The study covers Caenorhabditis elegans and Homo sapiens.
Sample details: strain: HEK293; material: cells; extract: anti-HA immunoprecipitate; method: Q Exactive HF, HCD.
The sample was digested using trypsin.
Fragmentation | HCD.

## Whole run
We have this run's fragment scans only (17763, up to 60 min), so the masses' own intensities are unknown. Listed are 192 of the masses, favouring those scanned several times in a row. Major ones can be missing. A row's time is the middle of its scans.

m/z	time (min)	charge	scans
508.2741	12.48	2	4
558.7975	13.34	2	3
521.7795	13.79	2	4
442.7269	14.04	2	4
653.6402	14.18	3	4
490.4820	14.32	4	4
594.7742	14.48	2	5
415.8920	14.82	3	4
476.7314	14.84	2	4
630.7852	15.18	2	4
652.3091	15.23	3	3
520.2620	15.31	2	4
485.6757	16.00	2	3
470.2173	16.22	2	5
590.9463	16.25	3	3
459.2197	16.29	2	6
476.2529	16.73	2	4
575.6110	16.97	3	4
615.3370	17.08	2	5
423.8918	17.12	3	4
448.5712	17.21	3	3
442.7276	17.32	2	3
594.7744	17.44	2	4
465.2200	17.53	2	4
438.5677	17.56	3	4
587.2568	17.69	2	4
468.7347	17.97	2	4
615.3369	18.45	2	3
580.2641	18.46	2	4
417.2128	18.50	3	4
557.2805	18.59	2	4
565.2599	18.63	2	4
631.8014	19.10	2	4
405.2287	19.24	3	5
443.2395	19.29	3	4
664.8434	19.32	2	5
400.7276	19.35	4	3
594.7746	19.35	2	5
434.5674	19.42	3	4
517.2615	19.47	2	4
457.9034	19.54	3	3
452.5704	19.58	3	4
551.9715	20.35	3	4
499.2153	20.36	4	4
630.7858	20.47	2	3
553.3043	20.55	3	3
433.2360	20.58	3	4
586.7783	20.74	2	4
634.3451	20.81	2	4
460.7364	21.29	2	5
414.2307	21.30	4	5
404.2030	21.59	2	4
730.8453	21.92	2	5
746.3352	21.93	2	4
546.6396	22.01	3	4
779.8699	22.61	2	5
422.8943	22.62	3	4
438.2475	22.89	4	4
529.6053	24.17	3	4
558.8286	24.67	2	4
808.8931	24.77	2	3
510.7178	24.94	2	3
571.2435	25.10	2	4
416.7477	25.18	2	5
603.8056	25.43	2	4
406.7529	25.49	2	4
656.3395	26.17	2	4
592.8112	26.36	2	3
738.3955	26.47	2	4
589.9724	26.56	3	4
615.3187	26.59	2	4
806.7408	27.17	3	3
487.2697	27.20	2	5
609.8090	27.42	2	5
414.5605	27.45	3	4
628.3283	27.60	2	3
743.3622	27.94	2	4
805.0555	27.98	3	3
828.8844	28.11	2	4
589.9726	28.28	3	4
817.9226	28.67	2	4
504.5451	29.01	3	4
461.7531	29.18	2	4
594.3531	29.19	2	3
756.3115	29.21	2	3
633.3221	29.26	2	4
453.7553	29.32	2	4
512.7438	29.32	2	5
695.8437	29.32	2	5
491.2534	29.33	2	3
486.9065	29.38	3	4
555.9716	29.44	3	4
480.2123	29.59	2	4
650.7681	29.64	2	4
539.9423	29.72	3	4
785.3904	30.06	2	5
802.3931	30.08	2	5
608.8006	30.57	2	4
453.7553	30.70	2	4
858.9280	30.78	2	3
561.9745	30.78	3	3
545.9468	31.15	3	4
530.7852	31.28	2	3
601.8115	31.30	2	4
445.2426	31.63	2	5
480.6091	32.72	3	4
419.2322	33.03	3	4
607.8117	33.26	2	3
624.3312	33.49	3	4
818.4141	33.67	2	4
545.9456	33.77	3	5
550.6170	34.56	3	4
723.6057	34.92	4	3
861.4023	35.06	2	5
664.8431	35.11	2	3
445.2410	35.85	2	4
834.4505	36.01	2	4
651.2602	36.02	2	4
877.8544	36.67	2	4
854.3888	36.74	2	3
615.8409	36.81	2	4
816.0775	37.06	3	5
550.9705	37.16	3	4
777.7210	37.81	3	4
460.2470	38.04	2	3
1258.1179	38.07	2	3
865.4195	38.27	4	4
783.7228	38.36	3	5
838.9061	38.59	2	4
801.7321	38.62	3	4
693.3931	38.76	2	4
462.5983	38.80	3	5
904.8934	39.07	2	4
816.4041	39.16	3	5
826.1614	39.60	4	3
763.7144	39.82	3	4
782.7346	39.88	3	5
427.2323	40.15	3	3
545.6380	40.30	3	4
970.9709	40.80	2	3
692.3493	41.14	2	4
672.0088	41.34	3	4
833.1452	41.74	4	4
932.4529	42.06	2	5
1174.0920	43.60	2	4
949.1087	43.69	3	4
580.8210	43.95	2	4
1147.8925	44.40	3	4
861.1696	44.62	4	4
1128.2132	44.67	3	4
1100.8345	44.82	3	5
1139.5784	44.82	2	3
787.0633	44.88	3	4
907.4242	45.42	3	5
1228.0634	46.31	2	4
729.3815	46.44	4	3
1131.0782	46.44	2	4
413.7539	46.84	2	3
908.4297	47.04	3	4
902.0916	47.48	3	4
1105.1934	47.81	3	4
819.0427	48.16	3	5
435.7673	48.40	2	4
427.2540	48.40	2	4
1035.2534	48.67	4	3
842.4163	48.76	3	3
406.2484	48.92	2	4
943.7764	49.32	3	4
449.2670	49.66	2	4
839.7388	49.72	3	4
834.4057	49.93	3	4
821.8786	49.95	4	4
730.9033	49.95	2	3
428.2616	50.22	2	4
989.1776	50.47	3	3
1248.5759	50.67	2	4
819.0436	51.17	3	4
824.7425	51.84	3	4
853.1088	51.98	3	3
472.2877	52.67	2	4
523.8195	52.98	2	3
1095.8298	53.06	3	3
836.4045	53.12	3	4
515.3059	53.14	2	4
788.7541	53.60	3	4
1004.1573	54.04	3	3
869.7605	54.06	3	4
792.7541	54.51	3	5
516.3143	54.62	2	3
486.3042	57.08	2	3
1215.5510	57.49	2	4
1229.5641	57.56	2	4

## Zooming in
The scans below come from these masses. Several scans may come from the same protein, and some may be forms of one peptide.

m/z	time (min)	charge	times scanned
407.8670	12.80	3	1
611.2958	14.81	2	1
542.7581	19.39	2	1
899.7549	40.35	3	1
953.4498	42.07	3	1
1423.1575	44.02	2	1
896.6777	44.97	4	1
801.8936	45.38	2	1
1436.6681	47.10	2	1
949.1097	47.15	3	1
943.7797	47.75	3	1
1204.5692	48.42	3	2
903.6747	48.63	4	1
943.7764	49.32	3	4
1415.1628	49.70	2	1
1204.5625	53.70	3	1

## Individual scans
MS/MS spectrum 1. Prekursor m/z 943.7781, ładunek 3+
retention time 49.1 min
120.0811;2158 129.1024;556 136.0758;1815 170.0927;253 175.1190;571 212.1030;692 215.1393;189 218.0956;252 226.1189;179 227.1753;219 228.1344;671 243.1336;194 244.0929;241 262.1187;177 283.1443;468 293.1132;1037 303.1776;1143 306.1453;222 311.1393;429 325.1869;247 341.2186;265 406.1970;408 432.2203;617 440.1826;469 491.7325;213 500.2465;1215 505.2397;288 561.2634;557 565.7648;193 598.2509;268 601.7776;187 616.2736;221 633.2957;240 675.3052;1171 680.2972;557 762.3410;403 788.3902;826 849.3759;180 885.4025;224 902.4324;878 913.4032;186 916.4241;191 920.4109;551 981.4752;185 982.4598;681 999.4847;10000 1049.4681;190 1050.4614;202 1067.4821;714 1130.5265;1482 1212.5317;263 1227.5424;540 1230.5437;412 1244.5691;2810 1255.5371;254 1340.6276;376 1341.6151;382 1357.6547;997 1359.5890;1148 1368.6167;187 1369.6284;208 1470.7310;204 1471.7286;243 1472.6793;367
Fragment annotation: immonium F 120.0811, immonium Y 136.0758, y1 175.1190, internal-PN 212.1030, internal-EI-CO 215.1393, internal-IL 227.1753, internal-LN 228.1344, internal-EI 243.1336, internal-DQ 244.0929, b2 262.1187, internal-FY-CO 283.1443, internal-YE 293.1132, y2 303.1776, internal-SAF 306.1453, internal-FY 311.1393, internal-PNL 325.1869, internal-ILN 341.2186, internal-YEI 406.1970, y3 432.2203, internal-FYE 440.1826, y8-NH3 2+ 491.7325, y8 2+ 500.2465, b4 505.2397, y4 561.2634, y9 2+ 565.7648, b5-NH3 616.2736, b5 633.2957, y5 675.3052, b11 2+ 680.2972, b6 762.3410, y6 788.3902, b7 849.3759, y7-NH3 885.4025, y7 902.4324, b8 920.4109, y8-H2O 981.4752, y8-NH3 982.4598, y8 999.4847, b9-H2O 1049.4681, b9-NH3 1050.4614, b9 1067.4821, y9 1130.5265, b10-H2O 1212.5317, y10-NH3 1227.5424, b10 1230.5437, y10 1244.5691, y11-NH3 1340.6276, y22 2+ 1341.6151, y11 1357.6547, b11 1359.5890, y12 1470.7310, y12 iso1 1471.7286, b12 1472.6793
Shortlist:
1. FNKDQQ(deam)SAFYEILNMPNLNEEQR | 80%
2. FNKDQ(deam)QSAFYEILNMPNLNEEQR | 15%
Same sequence; the site is what is uncertain.
Protein: Immunoglobulin G-binding protein A (spa, P38507, Staphylococcus aureus), a common contaminant

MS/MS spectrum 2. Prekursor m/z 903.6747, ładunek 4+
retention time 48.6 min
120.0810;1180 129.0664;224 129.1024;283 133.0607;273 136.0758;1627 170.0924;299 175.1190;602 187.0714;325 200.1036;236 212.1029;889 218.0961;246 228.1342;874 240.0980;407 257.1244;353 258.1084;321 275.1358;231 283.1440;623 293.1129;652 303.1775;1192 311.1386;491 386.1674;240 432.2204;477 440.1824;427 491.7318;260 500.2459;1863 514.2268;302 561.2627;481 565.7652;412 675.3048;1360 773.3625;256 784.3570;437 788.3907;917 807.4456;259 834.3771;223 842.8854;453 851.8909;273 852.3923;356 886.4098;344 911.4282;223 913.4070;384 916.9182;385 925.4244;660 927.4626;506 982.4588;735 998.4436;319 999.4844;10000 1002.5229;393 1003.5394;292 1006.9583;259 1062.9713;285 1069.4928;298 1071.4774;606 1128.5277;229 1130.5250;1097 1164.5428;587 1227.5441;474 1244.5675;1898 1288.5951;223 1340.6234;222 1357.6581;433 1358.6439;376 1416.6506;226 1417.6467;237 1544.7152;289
Fragment annotation: immonium F 120.0810, immonium Y 136.0758, y1 175.1190, b2 187.0714, internal-AQ 200.1036, internal-PN 212.1029, internal-LN 228.1342, b3-H2O 240.0980, internal-QQ 257.1244, b3 258.1084, internal-FY-CO 283.1440, internal-YE 293.1129, y2 303.1775, internal-FY 311.1386, b4 386.1674, y3 432.2204, internal-FYE 440.1824, y8-NH3 2+ 491.7318, y8 2+ 500.2459, b5 514.2268, y4 561.2627, y9 2+ 565.7652, y5 675.3048, b7 784.3570, y6 788.3907, b15-H2O 2+ 842.8854, b15 2+ 851.8909, b15 2+ iso1 852.3923, b16-NH3 2+ 916.9182, b16 2+ 925.4244, y8-NH3 982.4588, b17-NH3 2+ 998.4436, y8 999.4844, b17 2+ 1006.9583, b18-NH3 2+ 1062.9713, b18 2+ 1071.4774, y9 1130.5250, y10-NH3 1227.5441, y10 1244.5675, b11 1288.5951, y11-NH3 1340.6234, y11 1357.6581, b12 1416.6506, b12 iso1 1417.6467, b13 1544.7152
Shortlist:
1. ADAQQNK(fo)FNKDQQSAFYEILNMPNLNEEQR | 80%
2. ADAQQNKFNK(fo)DQQSAFYEILNMPNLNEEQR | 5%
Same sequence; the site is what is uncertain.
Protein: Immunoglobulin G-binding protein A (spa, P38507, Staphylococcus aureus), a common contaminant

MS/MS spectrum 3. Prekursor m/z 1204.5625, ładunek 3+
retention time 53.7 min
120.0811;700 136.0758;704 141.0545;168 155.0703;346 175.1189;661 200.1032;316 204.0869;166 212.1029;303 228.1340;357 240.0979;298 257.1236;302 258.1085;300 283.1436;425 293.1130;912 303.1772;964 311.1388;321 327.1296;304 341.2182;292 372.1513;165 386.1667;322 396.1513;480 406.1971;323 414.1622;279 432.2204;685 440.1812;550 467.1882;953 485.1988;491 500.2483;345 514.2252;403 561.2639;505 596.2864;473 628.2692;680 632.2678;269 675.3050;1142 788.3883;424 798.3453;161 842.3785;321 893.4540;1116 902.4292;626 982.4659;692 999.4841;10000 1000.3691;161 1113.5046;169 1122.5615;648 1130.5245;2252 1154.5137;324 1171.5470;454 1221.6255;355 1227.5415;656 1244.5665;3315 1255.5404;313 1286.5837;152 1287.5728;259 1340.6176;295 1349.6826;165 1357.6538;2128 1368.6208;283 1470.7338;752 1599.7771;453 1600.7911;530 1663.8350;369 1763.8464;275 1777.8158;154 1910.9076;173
Fragment annotation: none
Shortlist: unidentified

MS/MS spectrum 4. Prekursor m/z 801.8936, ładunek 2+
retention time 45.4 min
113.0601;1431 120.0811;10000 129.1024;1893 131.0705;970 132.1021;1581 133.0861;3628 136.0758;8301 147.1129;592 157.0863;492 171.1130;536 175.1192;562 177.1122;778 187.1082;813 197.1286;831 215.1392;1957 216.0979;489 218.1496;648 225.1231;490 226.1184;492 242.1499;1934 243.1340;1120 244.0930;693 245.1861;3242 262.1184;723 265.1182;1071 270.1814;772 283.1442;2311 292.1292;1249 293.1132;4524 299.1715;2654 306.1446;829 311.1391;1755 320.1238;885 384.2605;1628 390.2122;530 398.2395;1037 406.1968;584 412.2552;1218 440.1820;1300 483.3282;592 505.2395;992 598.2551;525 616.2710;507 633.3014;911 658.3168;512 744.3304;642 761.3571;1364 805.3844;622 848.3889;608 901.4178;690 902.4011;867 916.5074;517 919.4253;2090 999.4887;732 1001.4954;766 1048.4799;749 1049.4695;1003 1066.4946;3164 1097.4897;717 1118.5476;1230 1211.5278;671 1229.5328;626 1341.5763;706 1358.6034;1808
Fragment annotation: immonium F 120.0811, y1 132.1021, immonium Y 136.0758, internal-EI-CO 215.1392, internal-QS 216.0979, internal-EI-H2O 225.1231, internal-EI 243.1340, internal-DQ 244.0930, y2 245.1861, b2 262.1184, internal-YE-CO 265.1182, internal-FY-CO 283.1442, internal-YE 293.1132, internal-SAF 306.1446, internal-FY 311.1391, b3 390.2122, internal-YEI 406.1968, internal-FYE 440.1820, b4 505.2395, b5-NH3 616.2710, b5 633.3014, b6-NH3 744.3304, b6 761.3571, b7 848.3889, b8-H2O 901.4178, b8-NH3 902.4011, b8 919.4253, b9-H2O 1048.4799, b9-NH3 1049.4695, b9 1066.4946, b11-NH3 1341.5763, b11 1358.6034
Shortlist:
1. FNKDQQSAFYEIL | 99%
Protein: Immunoglobulin G-binding protein A (spa, P38507, Staphylococcus aureus), a common contaminant

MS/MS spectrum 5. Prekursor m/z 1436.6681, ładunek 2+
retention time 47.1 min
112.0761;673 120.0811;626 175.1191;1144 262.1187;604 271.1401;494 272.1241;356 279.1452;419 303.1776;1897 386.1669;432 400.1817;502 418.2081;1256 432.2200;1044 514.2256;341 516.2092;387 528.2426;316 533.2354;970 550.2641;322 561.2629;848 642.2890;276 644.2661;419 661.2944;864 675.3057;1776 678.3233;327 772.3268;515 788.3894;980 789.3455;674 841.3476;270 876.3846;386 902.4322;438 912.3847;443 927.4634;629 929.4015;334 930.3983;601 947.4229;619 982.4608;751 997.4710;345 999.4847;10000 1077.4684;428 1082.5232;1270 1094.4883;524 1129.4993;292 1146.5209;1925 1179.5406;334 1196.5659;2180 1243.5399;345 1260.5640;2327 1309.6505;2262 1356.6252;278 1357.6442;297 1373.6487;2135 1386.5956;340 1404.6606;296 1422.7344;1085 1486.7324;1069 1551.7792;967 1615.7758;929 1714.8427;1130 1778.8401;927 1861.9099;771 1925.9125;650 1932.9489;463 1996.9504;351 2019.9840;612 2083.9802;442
Fragment annotation: immonium F 120.0811, y1 175.1191, b2 262.1187, internal-NK(fo) 271.1401, internal-K(fo)D 272.1241, y2 303.1776, internal-NK(fo)D 386.1669, internal-K(fo)DQ 400.1817, b3 418.2081, y3 432.2200, internal-NK(fo)DQ 514.2256, b4-NH3 516.2092, internal-K(fo)DQQ 528.2426, b4 533.2354, y4 561.2629, b5-NH3 644.2661, b5 661.2944, y5 675.3057, y11-H2O 2+ 678.3233, b6-NH3 772.3268, y6 788.3894, b6 789.3455, b7 876.3846, y7 902.4322, b8-NH3 930.3983, b8 947.4229, y8-NH3 982.4608, y8 999.4847, b9-NH3 1077.4684, y9-CH4SO 1082.5232, b9 1094.4883, y9-NH3 1129.4993, y9 1146.5209, y10-CH4SO 1196.5659, y10-NH3 1243.5399, y10 1260.5640, y11-CH4SO 1309.6505, y11-NH3 1356.6252, y11 1373.6487, b11 1386.5956, p-CH4SO 2+ 1404.6606, y12-CH4SO 1422.7344, y12 1486.7324, y13-CH4SO 1551.7792, y13 1615.7758, y14-CH4SO 1714.8427, y14 1778.8401, y15-CH4SO 1861.9099, y15 1925.9125, y16-CH4SO 1932.9489, y16 1996.9504, y17-CH4SO 2019.9840, y17 2083.9802
Shortlist:
1. FNK(fo)DQQSAFYEILNM(ox)PNLNEEQR | 85%
Protein: Immunoglobulin G-binding protein A (spa, P38507, Staphylococcus aureus), a common contaminant

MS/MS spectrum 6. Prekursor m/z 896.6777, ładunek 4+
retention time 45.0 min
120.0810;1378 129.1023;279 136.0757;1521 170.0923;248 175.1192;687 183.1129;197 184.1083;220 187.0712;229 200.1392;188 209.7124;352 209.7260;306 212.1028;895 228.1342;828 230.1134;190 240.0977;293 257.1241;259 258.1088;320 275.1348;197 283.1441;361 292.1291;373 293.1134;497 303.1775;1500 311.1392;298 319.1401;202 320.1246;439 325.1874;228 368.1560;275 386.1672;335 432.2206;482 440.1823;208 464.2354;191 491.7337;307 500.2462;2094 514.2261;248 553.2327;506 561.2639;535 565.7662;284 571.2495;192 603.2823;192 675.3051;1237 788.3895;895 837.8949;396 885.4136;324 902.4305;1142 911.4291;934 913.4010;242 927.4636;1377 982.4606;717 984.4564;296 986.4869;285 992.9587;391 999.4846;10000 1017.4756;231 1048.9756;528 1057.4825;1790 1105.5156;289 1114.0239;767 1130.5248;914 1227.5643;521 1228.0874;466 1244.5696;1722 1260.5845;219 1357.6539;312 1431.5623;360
Compared with scan 5, this peptide measures about 711.36 Da heavier. Recurring here: scan 5's y1, y2, y3, y4, y5, y6, y7 and y8.
Fragment annotation: immonium F 120.0810, immonium Y 136.0757, y1 175.1192, internal-PN-CO 184.1083, b2 187.0712, internal-LN-CO 200.1392, internal-PN 212.1028, internal-LN 228.1342, a3 230.1134, b3-H2O 240.0977, internal-QQ 257.1241, b3 258.1088, internal-FY-CO 283.1441, internal-YE 293.1134, y2 303.1775, internal-FY 311.1392, internal-PNL 325.1874, b4-H2O 368.1560, b4 386.1672, y3 432.2206, internal-FYE 440.1823, y8-NH3 2+ 491.7337, y8 2+ 500.2462, b5 514.2261, y4 561.2639, y9 2+ 565.7662, y5 675.3051, y6 788.3895, b15 2+ 837.8949, b8-H2O 885.4136, y7 902.4305, b16 2+ 911.4291, y8-NH3 982.4606, b17-NH3 2+ 984.4564, b17 2+ 992.9587, y8 999.4846, b9 1017.4756, b18-NH3 2+ 1048.9756, b18 2+ 1057.4825, b19-NH3 2+ 1105.5156, b19 2+ 1114.0239, y9 1130.5248, y10 1244.5696, y11 1357.6539
Shortlist:
1. ADAQQNKFNKDQQSAFYEILNMPNLNEEQR | 99%
Protein: Immunoglobulin G-binding protein A (spa, P38507, Staphylococcus aureus), a common contaminant

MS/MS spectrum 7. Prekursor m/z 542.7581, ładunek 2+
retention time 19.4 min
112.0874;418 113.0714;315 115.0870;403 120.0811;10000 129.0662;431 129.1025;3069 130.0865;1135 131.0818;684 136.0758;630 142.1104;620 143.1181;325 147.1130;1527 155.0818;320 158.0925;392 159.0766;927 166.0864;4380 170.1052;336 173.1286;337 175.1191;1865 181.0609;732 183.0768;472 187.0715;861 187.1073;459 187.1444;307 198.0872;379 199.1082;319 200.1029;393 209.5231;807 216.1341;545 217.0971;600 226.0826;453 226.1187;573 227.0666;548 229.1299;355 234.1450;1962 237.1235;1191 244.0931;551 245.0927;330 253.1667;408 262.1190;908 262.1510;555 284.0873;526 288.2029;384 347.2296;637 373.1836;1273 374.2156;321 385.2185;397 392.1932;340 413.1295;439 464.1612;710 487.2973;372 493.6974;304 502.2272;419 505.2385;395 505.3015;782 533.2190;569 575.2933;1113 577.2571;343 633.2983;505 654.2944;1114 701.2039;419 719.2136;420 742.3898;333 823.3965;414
Against scan 4, the neutral mass is about 518.27 Da lighter. Recurring here: that scan's b2, b4 and b5.
Fragment annotation: immonium F 120.0811, y1 166.0864, y2 237.1235, b2-NH3 245.0927, b2 262.1190, b3-NH3 373.1836, b4 505.2385, b5 633.2983, y7 823.3965
Shortlist:
1. FNKDQQSAF | 98%
Protein: Immunoglobulin G-binding protein A (spa, P38507, Staphylococcus aureus), a common contaminant

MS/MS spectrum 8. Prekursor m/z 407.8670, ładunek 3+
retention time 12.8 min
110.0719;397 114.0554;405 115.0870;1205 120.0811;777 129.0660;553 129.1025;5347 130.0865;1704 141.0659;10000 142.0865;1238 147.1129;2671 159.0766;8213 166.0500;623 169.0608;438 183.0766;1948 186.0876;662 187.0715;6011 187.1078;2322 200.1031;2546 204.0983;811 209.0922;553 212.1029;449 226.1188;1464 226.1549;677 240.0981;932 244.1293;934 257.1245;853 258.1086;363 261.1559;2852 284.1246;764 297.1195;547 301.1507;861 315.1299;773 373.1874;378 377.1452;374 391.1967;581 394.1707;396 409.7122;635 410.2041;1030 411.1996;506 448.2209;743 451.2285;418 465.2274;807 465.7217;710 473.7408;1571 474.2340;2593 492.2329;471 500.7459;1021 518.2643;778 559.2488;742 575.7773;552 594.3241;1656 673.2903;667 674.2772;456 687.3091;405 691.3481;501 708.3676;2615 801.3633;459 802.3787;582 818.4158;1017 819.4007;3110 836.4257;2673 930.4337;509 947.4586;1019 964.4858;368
Fragment annotation: immonium F 120.0811, y1-H2O 129.1025, y1-NH3 130.0865, y1 147.1129, a2 159.0766, b2-H2O 169.0608, b2 187.0715, internal-AQ 200.1031, b3-H2O 240.0981, y2-NH3 244.1293, internal-QQ 257.1245, b3 258.1086, y2 261.1559, internal-NK(cm) 301.1507, internal-DAQ 315.1299, y3-NH3 391.1967, y6-NH3 2+ 410.2041, internal-NK(cm)F 448.2209, y7-NH3 2+ 474.2340, y8 2+ 518.2643, y9 2+ 575.7773, y4 594.3241, y5-NH3 691.3481, y5 708.3676, y6-NH3 819.4007, y6 836.4257, y7-NH3 947.4586, y7 964.4858
Shortlist:
1. ADAQQNK(cm)FNK | 75%
Protein: Immunoglobulin G-binding protein A (spa, P38507, Staphylococcus aureus), a common contaminant, if the peptide is right

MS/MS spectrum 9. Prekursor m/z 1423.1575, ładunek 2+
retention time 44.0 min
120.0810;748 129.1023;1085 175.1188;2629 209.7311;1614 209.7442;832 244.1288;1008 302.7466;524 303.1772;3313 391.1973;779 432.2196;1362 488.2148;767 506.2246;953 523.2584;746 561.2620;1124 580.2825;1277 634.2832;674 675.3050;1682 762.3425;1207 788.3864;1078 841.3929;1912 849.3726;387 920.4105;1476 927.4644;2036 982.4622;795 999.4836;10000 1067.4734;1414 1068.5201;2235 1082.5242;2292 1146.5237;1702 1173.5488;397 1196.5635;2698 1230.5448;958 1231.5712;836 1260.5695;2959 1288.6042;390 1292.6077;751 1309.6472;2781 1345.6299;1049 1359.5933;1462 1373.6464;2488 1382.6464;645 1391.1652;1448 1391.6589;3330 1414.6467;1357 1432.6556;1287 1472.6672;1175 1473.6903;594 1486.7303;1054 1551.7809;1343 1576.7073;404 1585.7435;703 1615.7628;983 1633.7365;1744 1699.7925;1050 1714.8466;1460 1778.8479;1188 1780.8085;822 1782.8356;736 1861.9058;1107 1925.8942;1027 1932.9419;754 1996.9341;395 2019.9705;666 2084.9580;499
Compared with scan 5, the neutral mass is about 27.02 Da lighter. Shared peaks include that scan's y9, y10, y11, y12, y13, y14, y15 and y16. Moved by the same mass: that scan's b3 to 391.1973, b4 to 506.2246, b5 to 634.2832, b6 to 762.3425, b7 to 849.3726.
Fragment annotation: immonium F 120.0810, y1 175.1188, internal-N(deam)K 244.1288, y2 303.1772, b3 391.1973, y3 432.2196, b4-H2O 488.2148, b4 506.2246, y4 561.2620, b5 634.2832, y5 675.3050, b6 762.3425, y6 788.3864, b14-H2O 2+ 841.3929, b7 849.3726, b8 920.4105, y8-NH3 982.4622, y8 999.4836, b9 1067.4734, y9-CH4SO 1082.5242, y9 1146.5237, y10-CH4SO 1196.5635, b10 1230.5448, y10 1260.5695, y11-CH4SO 1309.6472, b11 1359.5933, y11 1373.6464, p-CH4SO 2+ 1391.1652, p-CH4SO 2+ iso1 1391.6589, p-NH3 2+ 1414.6467, b12 1472.6672, y12 1486.7303, y13-CH4SO 1551.7809, b13 1585.7435, y13 1615.7628, b14 1699.7925, y14-CH4SO 1714.8466, y14 1778.8479, b15-CH4SO 1782.8356, y15-CH4SO 1861.9058, y15 1925.8942, y16-CH4SO 1932.9419, y16 1996.9341, y17-CH4SO 2019.9705
Shortlist:
1. FN(deam)KDQQSAFYEILNM(ox)PNLNEEQR | 95%
Protein: Immunoglobulin G-binding protein A (spa, P38507, Staphylococcus aureus), a common contaminant

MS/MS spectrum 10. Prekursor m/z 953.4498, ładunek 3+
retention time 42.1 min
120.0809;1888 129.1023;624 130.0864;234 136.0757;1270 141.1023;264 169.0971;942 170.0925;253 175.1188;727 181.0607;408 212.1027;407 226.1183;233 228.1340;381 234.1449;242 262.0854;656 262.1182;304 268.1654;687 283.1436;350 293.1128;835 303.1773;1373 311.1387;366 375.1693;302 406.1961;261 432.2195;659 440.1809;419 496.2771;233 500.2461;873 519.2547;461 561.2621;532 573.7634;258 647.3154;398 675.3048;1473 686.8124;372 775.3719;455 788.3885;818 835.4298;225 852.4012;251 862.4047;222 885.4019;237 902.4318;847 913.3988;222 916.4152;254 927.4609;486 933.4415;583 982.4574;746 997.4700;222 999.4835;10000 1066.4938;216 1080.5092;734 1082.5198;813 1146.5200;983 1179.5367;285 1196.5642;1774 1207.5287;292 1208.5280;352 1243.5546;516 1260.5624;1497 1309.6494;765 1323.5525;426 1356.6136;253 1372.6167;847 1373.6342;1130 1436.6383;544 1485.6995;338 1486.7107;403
Fragment annotation: none
Shortlist: no confident match

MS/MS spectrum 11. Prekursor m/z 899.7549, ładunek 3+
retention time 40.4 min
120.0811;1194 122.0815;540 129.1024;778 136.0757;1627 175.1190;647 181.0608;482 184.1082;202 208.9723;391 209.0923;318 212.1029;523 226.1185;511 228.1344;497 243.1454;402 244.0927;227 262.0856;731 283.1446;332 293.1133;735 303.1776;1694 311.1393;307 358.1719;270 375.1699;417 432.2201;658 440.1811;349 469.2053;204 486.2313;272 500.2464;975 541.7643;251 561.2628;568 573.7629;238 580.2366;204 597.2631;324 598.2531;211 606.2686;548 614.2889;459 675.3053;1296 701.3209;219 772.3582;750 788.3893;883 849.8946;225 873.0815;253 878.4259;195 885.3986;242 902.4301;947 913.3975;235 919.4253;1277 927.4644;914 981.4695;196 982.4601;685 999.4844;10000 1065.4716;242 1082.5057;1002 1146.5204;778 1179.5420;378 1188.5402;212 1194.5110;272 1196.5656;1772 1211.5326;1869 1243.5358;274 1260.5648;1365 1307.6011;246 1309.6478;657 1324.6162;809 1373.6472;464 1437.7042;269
Compared with scan 9, this peptide measures about 148.06 Da lighter. Recurring here: scan 9's y3, y4, y5, y6, y8, y9, y10 and y11. Shifted by that mass: that scan's b3 to 243.1454 (b2 here), b4 to 358.1719 (b3 here), b5 to 486.2313 (b4 here), b6 to 614.2889 (b5 here), b7 to 701.3209 (b6 here).
Fragment annotation: immonium F 120.0811, immonium Y 136.0757, y1 175.1190, internal-PN-CO 184.1082, internal-PN 212.1029, b2-NH3 226.1185, internal-LN 228.1344, b2 243.1454, internal-DQ 244.0927, internal-NM(ox) 262.0856, internal-FY-CO 283.1446, internal-YE 293.1133, y2 303.1776, internal-FY 311.1393, b3 358.1719, internal-LNM(ox) 375.1699, y3 432.2201, internal-FYE 440.1811, b4-NH3 469.2053, b4 486.2313, y8 2+ 500.2464, y9-CH4SO 2+ 541.7643, y4 561.2628, y9 2+ 573.7629, b5-NH3 597.2631, b10 2+ 606.2686, b5 614.2889, y5 675.3053, b6 701.3209, b7 772.3582, y6 788.3893, b14 2+ 849.8946, p-CH4SO 3+ 878.4259, y7-NH3 885.3986, y7 902.4301, b8 919.4253, y8-H2O 981.4695, y8-NH3 982.4601, y8 999.4844, b9-NH3 1065.4716, y9 1146.5204, b10-NH3 1194.5110, y10-CH4SO 1196.5656, b10 1211.5326, y10-NH3 1243.5358, y10 1260.5648, b11-NH3 1307.6011, y11-CH4SO 1309.6478, b11 1324.6162, y11 1373.6472, b12 1437.7042
Shortlist:
1. NKDQQSAFYEILNM(ox)PNLNEEQR | 99%
Protein: Immunoglobulin G-binding protein A (spa, P38507, Staphylococcus aureus), a common contaminant

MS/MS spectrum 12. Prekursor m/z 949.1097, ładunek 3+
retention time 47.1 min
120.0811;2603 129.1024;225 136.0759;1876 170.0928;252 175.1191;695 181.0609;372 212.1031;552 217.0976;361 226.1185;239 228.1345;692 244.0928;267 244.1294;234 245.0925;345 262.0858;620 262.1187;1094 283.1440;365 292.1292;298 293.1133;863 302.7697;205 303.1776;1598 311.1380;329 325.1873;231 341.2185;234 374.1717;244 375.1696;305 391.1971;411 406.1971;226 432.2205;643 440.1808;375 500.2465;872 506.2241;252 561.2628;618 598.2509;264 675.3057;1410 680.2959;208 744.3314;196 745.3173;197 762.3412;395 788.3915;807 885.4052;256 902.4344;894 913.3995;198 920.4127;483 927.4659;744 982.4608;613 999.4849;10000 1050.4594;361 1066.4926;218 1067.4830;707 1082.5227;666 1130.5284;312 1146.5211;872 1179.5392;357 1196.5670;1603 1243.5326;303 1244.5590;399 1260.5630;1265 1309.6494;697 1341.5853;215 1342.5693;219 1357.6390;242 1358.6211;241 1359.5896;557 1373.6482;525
Fragment annotation: none
Shortlist: none found

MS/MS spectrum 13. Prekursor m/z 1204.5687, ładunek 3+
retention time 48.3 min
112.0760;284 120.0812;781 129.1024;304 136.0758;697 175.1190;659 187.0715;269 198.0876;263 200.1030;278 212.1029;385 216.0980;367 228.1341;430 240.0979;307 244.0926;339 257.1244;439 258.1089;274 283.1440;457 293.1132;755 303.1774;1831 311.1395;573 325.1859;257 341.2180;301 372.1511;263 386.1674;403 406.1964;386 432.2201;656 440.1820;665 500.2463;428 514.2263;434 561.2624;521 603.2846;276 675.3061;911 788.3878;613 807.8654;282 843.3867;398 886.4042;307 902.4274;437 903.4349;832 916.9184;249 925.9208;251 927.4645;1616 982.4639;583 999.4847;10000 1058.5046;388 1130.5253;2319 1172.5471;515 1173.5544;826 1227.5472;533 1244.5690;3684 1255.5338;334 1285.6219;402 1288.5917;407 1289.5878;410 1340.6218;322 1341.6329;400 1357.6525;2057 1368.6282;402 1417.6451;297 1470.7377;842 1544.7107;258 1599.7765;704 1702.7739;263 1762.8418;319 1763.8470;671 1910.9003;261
Compared with scan 6, this peptide measures about 28.00 Da heavier. Recurring here: that scan's y5, y6, y7, y8, y8 2+, y9, y10 and y11.
Fragment annotation: immonium F 120.0812, immonium Y 136.0758, y1 175.1190, b2 187.0715, internal-QS-H2O 198.0876, internal-AQ 200.1030, internal-PN 212.1029, internal-QS 216.0980, internal-LN 228.1341, b3-H2O 240.0979, internal-DQ 244.0926, internal-QQ 257.1244, b3 258.1089, internal-FY-CO 283.1440, internal-YE 293.1132, y2 303.1774, internal-FY 311.1395, internal-PNL 325.1859, internal-ILN 341.2180, internal-DQQ 372.1511, b4 386.1674, internal-YEI 406.1964, y3 432.2201, internal-FYE 440.1820, y8 2+ 500.2463, b5 514.2263, y4 561.2624, y5 675.3061, y6 788.3878, b14-NH3 2+ 807.8654, b15-NH3 2+ 843.3867, b8-NH3 886.4042, y7 902.4274, b8 903.4349, b16-NH3 2+ 916.9184, y8-NH3 982.4639, y8 999.4847, y9 1130.5253, b10 1173.5544, y10-NH3 1227.5472, y10 1244.5690, b11 1288.5917, y21-NH3 2+ 1289.5878, y11-NH3 1340.6218, y11-NH3 iso1 1341.6329, y11 1357.6525, y12 1470.7377, b13 1544.7107, y13 1599.7765, b15 1702.7739, y14 1762.8418, y14 iso1 1763.8470
Shortlist:
1. ADAQQNKFNK(fo)DQQSAFYEILNMPNLNEEQR | 90%
Protein: Immunoglobulin G-binding protein A (spa, P38507, Staphylococcus aureus), a common contaminant

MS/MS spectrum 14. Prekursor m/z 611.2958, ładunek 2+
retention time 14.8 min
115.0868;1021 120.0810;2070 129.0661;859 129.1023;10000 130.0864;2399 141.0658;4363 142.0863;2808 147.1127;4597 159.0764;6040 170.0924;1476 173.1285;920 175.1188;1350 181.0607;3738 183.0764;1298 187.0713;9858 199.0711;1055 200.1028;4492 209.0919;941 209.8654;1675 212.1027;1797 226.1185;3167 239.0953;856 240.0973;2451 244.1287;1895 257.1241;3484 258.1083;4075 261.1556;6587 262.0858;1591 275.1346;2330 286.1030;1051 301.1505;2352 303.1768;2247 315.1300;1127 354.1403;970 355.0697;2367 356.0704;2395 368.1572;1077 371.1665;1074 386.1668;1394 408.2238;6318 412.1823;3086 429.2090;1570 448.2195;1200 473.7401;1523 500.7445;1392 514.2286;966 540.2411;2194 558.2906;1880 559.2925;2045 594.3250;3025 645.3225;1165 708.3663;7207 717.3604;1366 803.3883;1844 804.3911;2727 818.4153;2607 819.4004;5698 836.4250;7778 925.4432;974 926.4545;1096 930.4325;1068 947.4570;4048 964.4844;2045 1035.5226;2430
Against scan 6, this peptide measures about 2362.10 Da lighter. Recurring here: that scan's b2, b3, b4 and b5.
Fragment annotation: immonium F 120.0810, y1-H2O 129.1023, y1-NH3 130.0864, y1 147.1127, a2 159.0764, b2 187.0713, internal-AQ 200.1028, b3-H2O 240.0973, y2-NH3 244.1287, internal-QQ 257.1241, b3 258.1083, y2 261.1556, internal-NK(cm) 301.1505, internal-DAQ 315.1300, b4-H2O 368.1572, internal-QQN 371.1665, b4 386.1668, y3 408.2238, internal-QNK(cm) 429.2090, internal-NK(cm)F 448.2195, b5 514.2286, y4 594.3250, y5 708.3663, y6-NH3 819.4004, y6 836.4250, y7-NH3 947.4570, y7 964.4844, y8 1035.5226
Shortlist:
1. ADAQQNK(cm)FNK | 75%
Protein: Immunoglobulin G-binding protein A (spa, P38507, Staphylococcus aureus), a common contaminant, if the peptide is right

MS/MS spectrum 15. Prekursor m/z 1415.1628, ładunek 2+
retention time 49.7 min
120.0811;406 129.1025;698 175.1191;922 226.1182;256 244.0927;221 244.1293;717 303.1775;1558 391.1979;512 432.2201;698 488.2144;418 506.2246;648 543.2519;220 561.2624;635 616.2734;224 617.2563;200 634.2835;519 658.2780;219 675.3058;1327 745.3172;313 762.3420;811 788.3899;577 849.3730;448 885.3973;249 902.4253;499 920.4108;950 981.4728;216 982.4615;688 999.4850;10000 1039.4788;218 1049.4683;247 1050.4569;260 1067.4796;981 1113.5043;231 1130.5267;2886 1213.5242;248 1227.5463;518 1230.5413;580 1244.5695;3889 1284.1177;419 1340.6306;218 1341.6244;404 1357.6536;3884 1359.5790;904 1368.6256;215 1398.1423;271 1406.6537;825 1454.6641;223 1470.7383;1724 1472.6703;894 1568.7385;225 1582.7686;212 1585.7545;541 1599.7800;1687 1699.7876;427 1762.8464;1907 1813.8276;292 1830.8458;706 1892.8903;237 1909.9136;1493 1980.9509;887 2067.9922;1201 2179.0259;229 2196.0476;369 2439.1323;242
Against scan 9, the neutral mass is about 15.99 Da lighter. Shared peaks include scan 9's b14, y1, y2, y3, y4, y5, y6 and y8. Moved by the same mass: that scan's y9 to 1130.5267, y10 to 1244.5695, y11 to 1357.6536, y12 to 1470.7383, y13 to 1599.7800.
Fragment annotation: immonium F 120.0811, y1 175.1191, internal-DQ 244.0927, internal-N(deam)K 244.1293, y2 303.1775, b3 391.1979, y3 432.2201, b4-H2O 488.2144, b4 506.2246, y4-H2O 543.2519, y4 561.2624, b5-H2O 616.2734, b5-NH3 617.2563, b5 634.2835, y5-NH3 658.2780, y5 675.3058, b6-NH3 745.3172, b6 762.3420, y6 788.3899, b7 849.3730, y7 902.4253, b8 920.4108, y8-H2O 981.4728, y8-NH3 982.4615, y8 999.4850, a9 1039.4788, b9-H2O 1049.4683, b9-NH3 1050.4569, b9 1067.4796, y9-NH3 1113.5043, y9 1130.5267, b10-NH3 1213.5242, y10-NH3 1227.5463, b10 1230.5413, y10 1244.5695, y21 2+ 1284.1177, y11-NH3 1340.6306, y22 2+ 1341.6244, y11 1357.6536, b11 1359.5790, p-NH3 2+ 1406.6537, b12-H2O 1454.6641, y12 1470.7383, b12 1472.6703, b13-NH3 1568.7385, b13 1585.7545, y13 1599.7800, b14 1699.7876, y14 1762.8464, b15 1830.8458, y15-NH3 1892.8903, y15 1909.9136, y16 1980.9509, y17 2067.9922, y18-NH3 2179.0259, y18 2196.0476, y20 2439.1323
Shortlist:
1. FN(deam)KDQQSAFYEILNMPNLNEEQR | 99%
Protein: Immunoglobulin G-binding protein A (spa, P38507, Staphylococcus aureus), a common contaminant

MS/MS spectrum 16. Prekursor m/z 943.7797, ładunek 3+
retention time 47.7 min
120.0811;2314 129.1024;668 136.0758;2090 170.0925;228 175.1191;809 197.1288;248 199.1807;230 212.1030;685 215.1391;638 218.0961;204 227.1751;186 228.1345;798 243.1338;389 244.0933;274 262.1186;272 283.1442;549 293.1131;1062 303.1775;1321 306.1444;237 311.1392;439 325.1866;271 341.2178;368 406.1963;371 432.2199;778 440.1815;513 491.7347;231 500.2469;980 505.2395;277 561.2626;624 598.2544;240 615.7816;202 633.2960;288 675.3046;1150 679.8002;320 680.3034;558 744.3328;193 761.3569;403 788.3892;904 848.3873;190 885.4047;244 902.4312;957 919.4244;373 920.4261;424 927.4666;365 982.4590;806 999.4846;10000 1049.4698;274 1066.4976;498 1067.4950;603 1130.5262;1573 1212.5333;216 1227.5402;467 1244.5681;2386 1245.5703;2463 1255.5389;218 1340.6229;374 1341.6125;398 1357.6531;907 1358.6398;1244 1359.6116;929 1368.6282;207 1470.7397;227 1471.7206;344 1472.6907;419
Fragment annotation: immonium F 120.0811, immonium Y 136.0758, y1 175.1191, internal-IL-CO 199.1807, internal-PN 212.1030, internal-EI-CO 215.1391, internal-IL 227.1751, internal-LN 228.1345, internal-EI 243.1338, internal-DQ 244.0933, b2 262.1186, internal-FY-CO 283.1442, internal-YE 293.1131, y2 303.1775, internal-SAF 306.1444, internal-FY 311.1392, internal-PNL 325.1866, internal-ILN 341.2178, internal-YEI 406.1963, y3 432.2199, internal-FYE 440.1815, y8-NH3 2+ 491.7347, y8 2+ 500.2469, b4 505.2395, y4 561.2626, b5 633.2960, y5 675.3046, b11 2+ 679.8002, b11 2+ iso1 680.3034, b6-NH3 744.3328, b6 761.3569, y6 788.3892, b7 848.3873, y7-NH3 885.4047, y7 902.4312, b8 919.4244, b8 iso1 920.4261, y8-NH3 982.4590, y8 999.4846, b9-NH3 1049.4698, b9 1066.4976, b9 iso1 1067.4950, y9 1130.5262, b10-NH3 1212.5333, y10-NH3 1227.5402, y10 1244.5681, y10 iso1 1245.5703, y11-NH3 1340.6229, y11 1357.6531, y12 1470.7397
Shortlist:
1. FNKDQQSAFYEILNMPNLNEEQR picked at isotope +1 | 75%
Protein: Immunoglobulin G-binding protein A (spa, P38507, Staphylococcus aureus), a common contaminant, if the peptide is right

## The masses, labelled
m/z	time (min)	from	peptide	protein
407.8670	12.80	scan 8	ADAQQNK(cm)FNK (uncertain)	spa of Staphylococcus aureus, a contaminant, if the peptide is right
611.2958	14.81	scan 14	ADAQQNK(cm)FNK (uncertain)	spa of Staphylococcus aureus, a contaminant, if the peptide is right
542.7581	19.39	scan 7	FNKDQQSAF	spa of Staphylococcus aureus, a contaminant
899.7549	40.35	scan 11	NKDQQSAFYEILNM(ox)PNLNEEQR	spa of Staphylococcus aureus, a contaminant
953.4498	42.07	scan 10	unknown	-
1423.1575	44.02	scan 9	FN(deam)KDQQSAFYEILNM(ox)PNLNEEQR	spa of Staphylococcus aureus, a contaminant
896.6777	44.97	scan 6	ADAQQNKFNKDQQSAFYEILNMPNLNEEQR	spa of Staphylococcus aureus, a contaminant
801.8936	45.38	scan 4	FNKDQQSAFYEIL	spa of Staphylococcus aureus, a contaminant
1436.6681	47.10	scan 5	FNK(fo)DQQSAFYEILNM(ox)PNLNEEQR	spa of Staphylococcus aureus, a contaminant
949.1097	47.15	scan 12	unknown	-
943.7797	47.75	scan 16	FNKDQQSAFYEILNMPNLNEEQR picked at isotope +1 (uncertain)	spa of Staphylococcus aureus, a contaminant, if the peptide is right
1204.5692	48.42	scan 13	ADAQQNKFNK(fo)DQQSAFYEILNMPNLNEEQR	spa of Staphylococcus aureus, a contaminant
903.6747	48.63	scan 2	ADAQQNK(fo)FNKDQQSAFYEILNMPNLNEEQR (site uncertain)	spa of Staphylococcus aureus, a contaminant
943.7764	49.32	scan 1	FNKDQQ(deam)SAFYEILNMPNLNEEQR (site uncertain)	spa of Staphylococcus aureus, a contaminant
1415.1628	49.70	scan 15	FN(deam)KDQQSAFYEILNMPNLNEEQR	spa of Staphylococcus aureus, a contaminant
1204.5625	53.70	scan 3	unknown	-

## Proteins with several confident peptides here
- Scans 1, 2, 4, 5, 6, 7, 9, 11, 13 and 15: 5 peptides of Immunoglobulin G-binding protein A (spa, P38507, Staphylococcus aureus), a common contaminant. These scans cover residues 93-122 of its 508 residues. Scans 8, 14 and 16 may belong here too.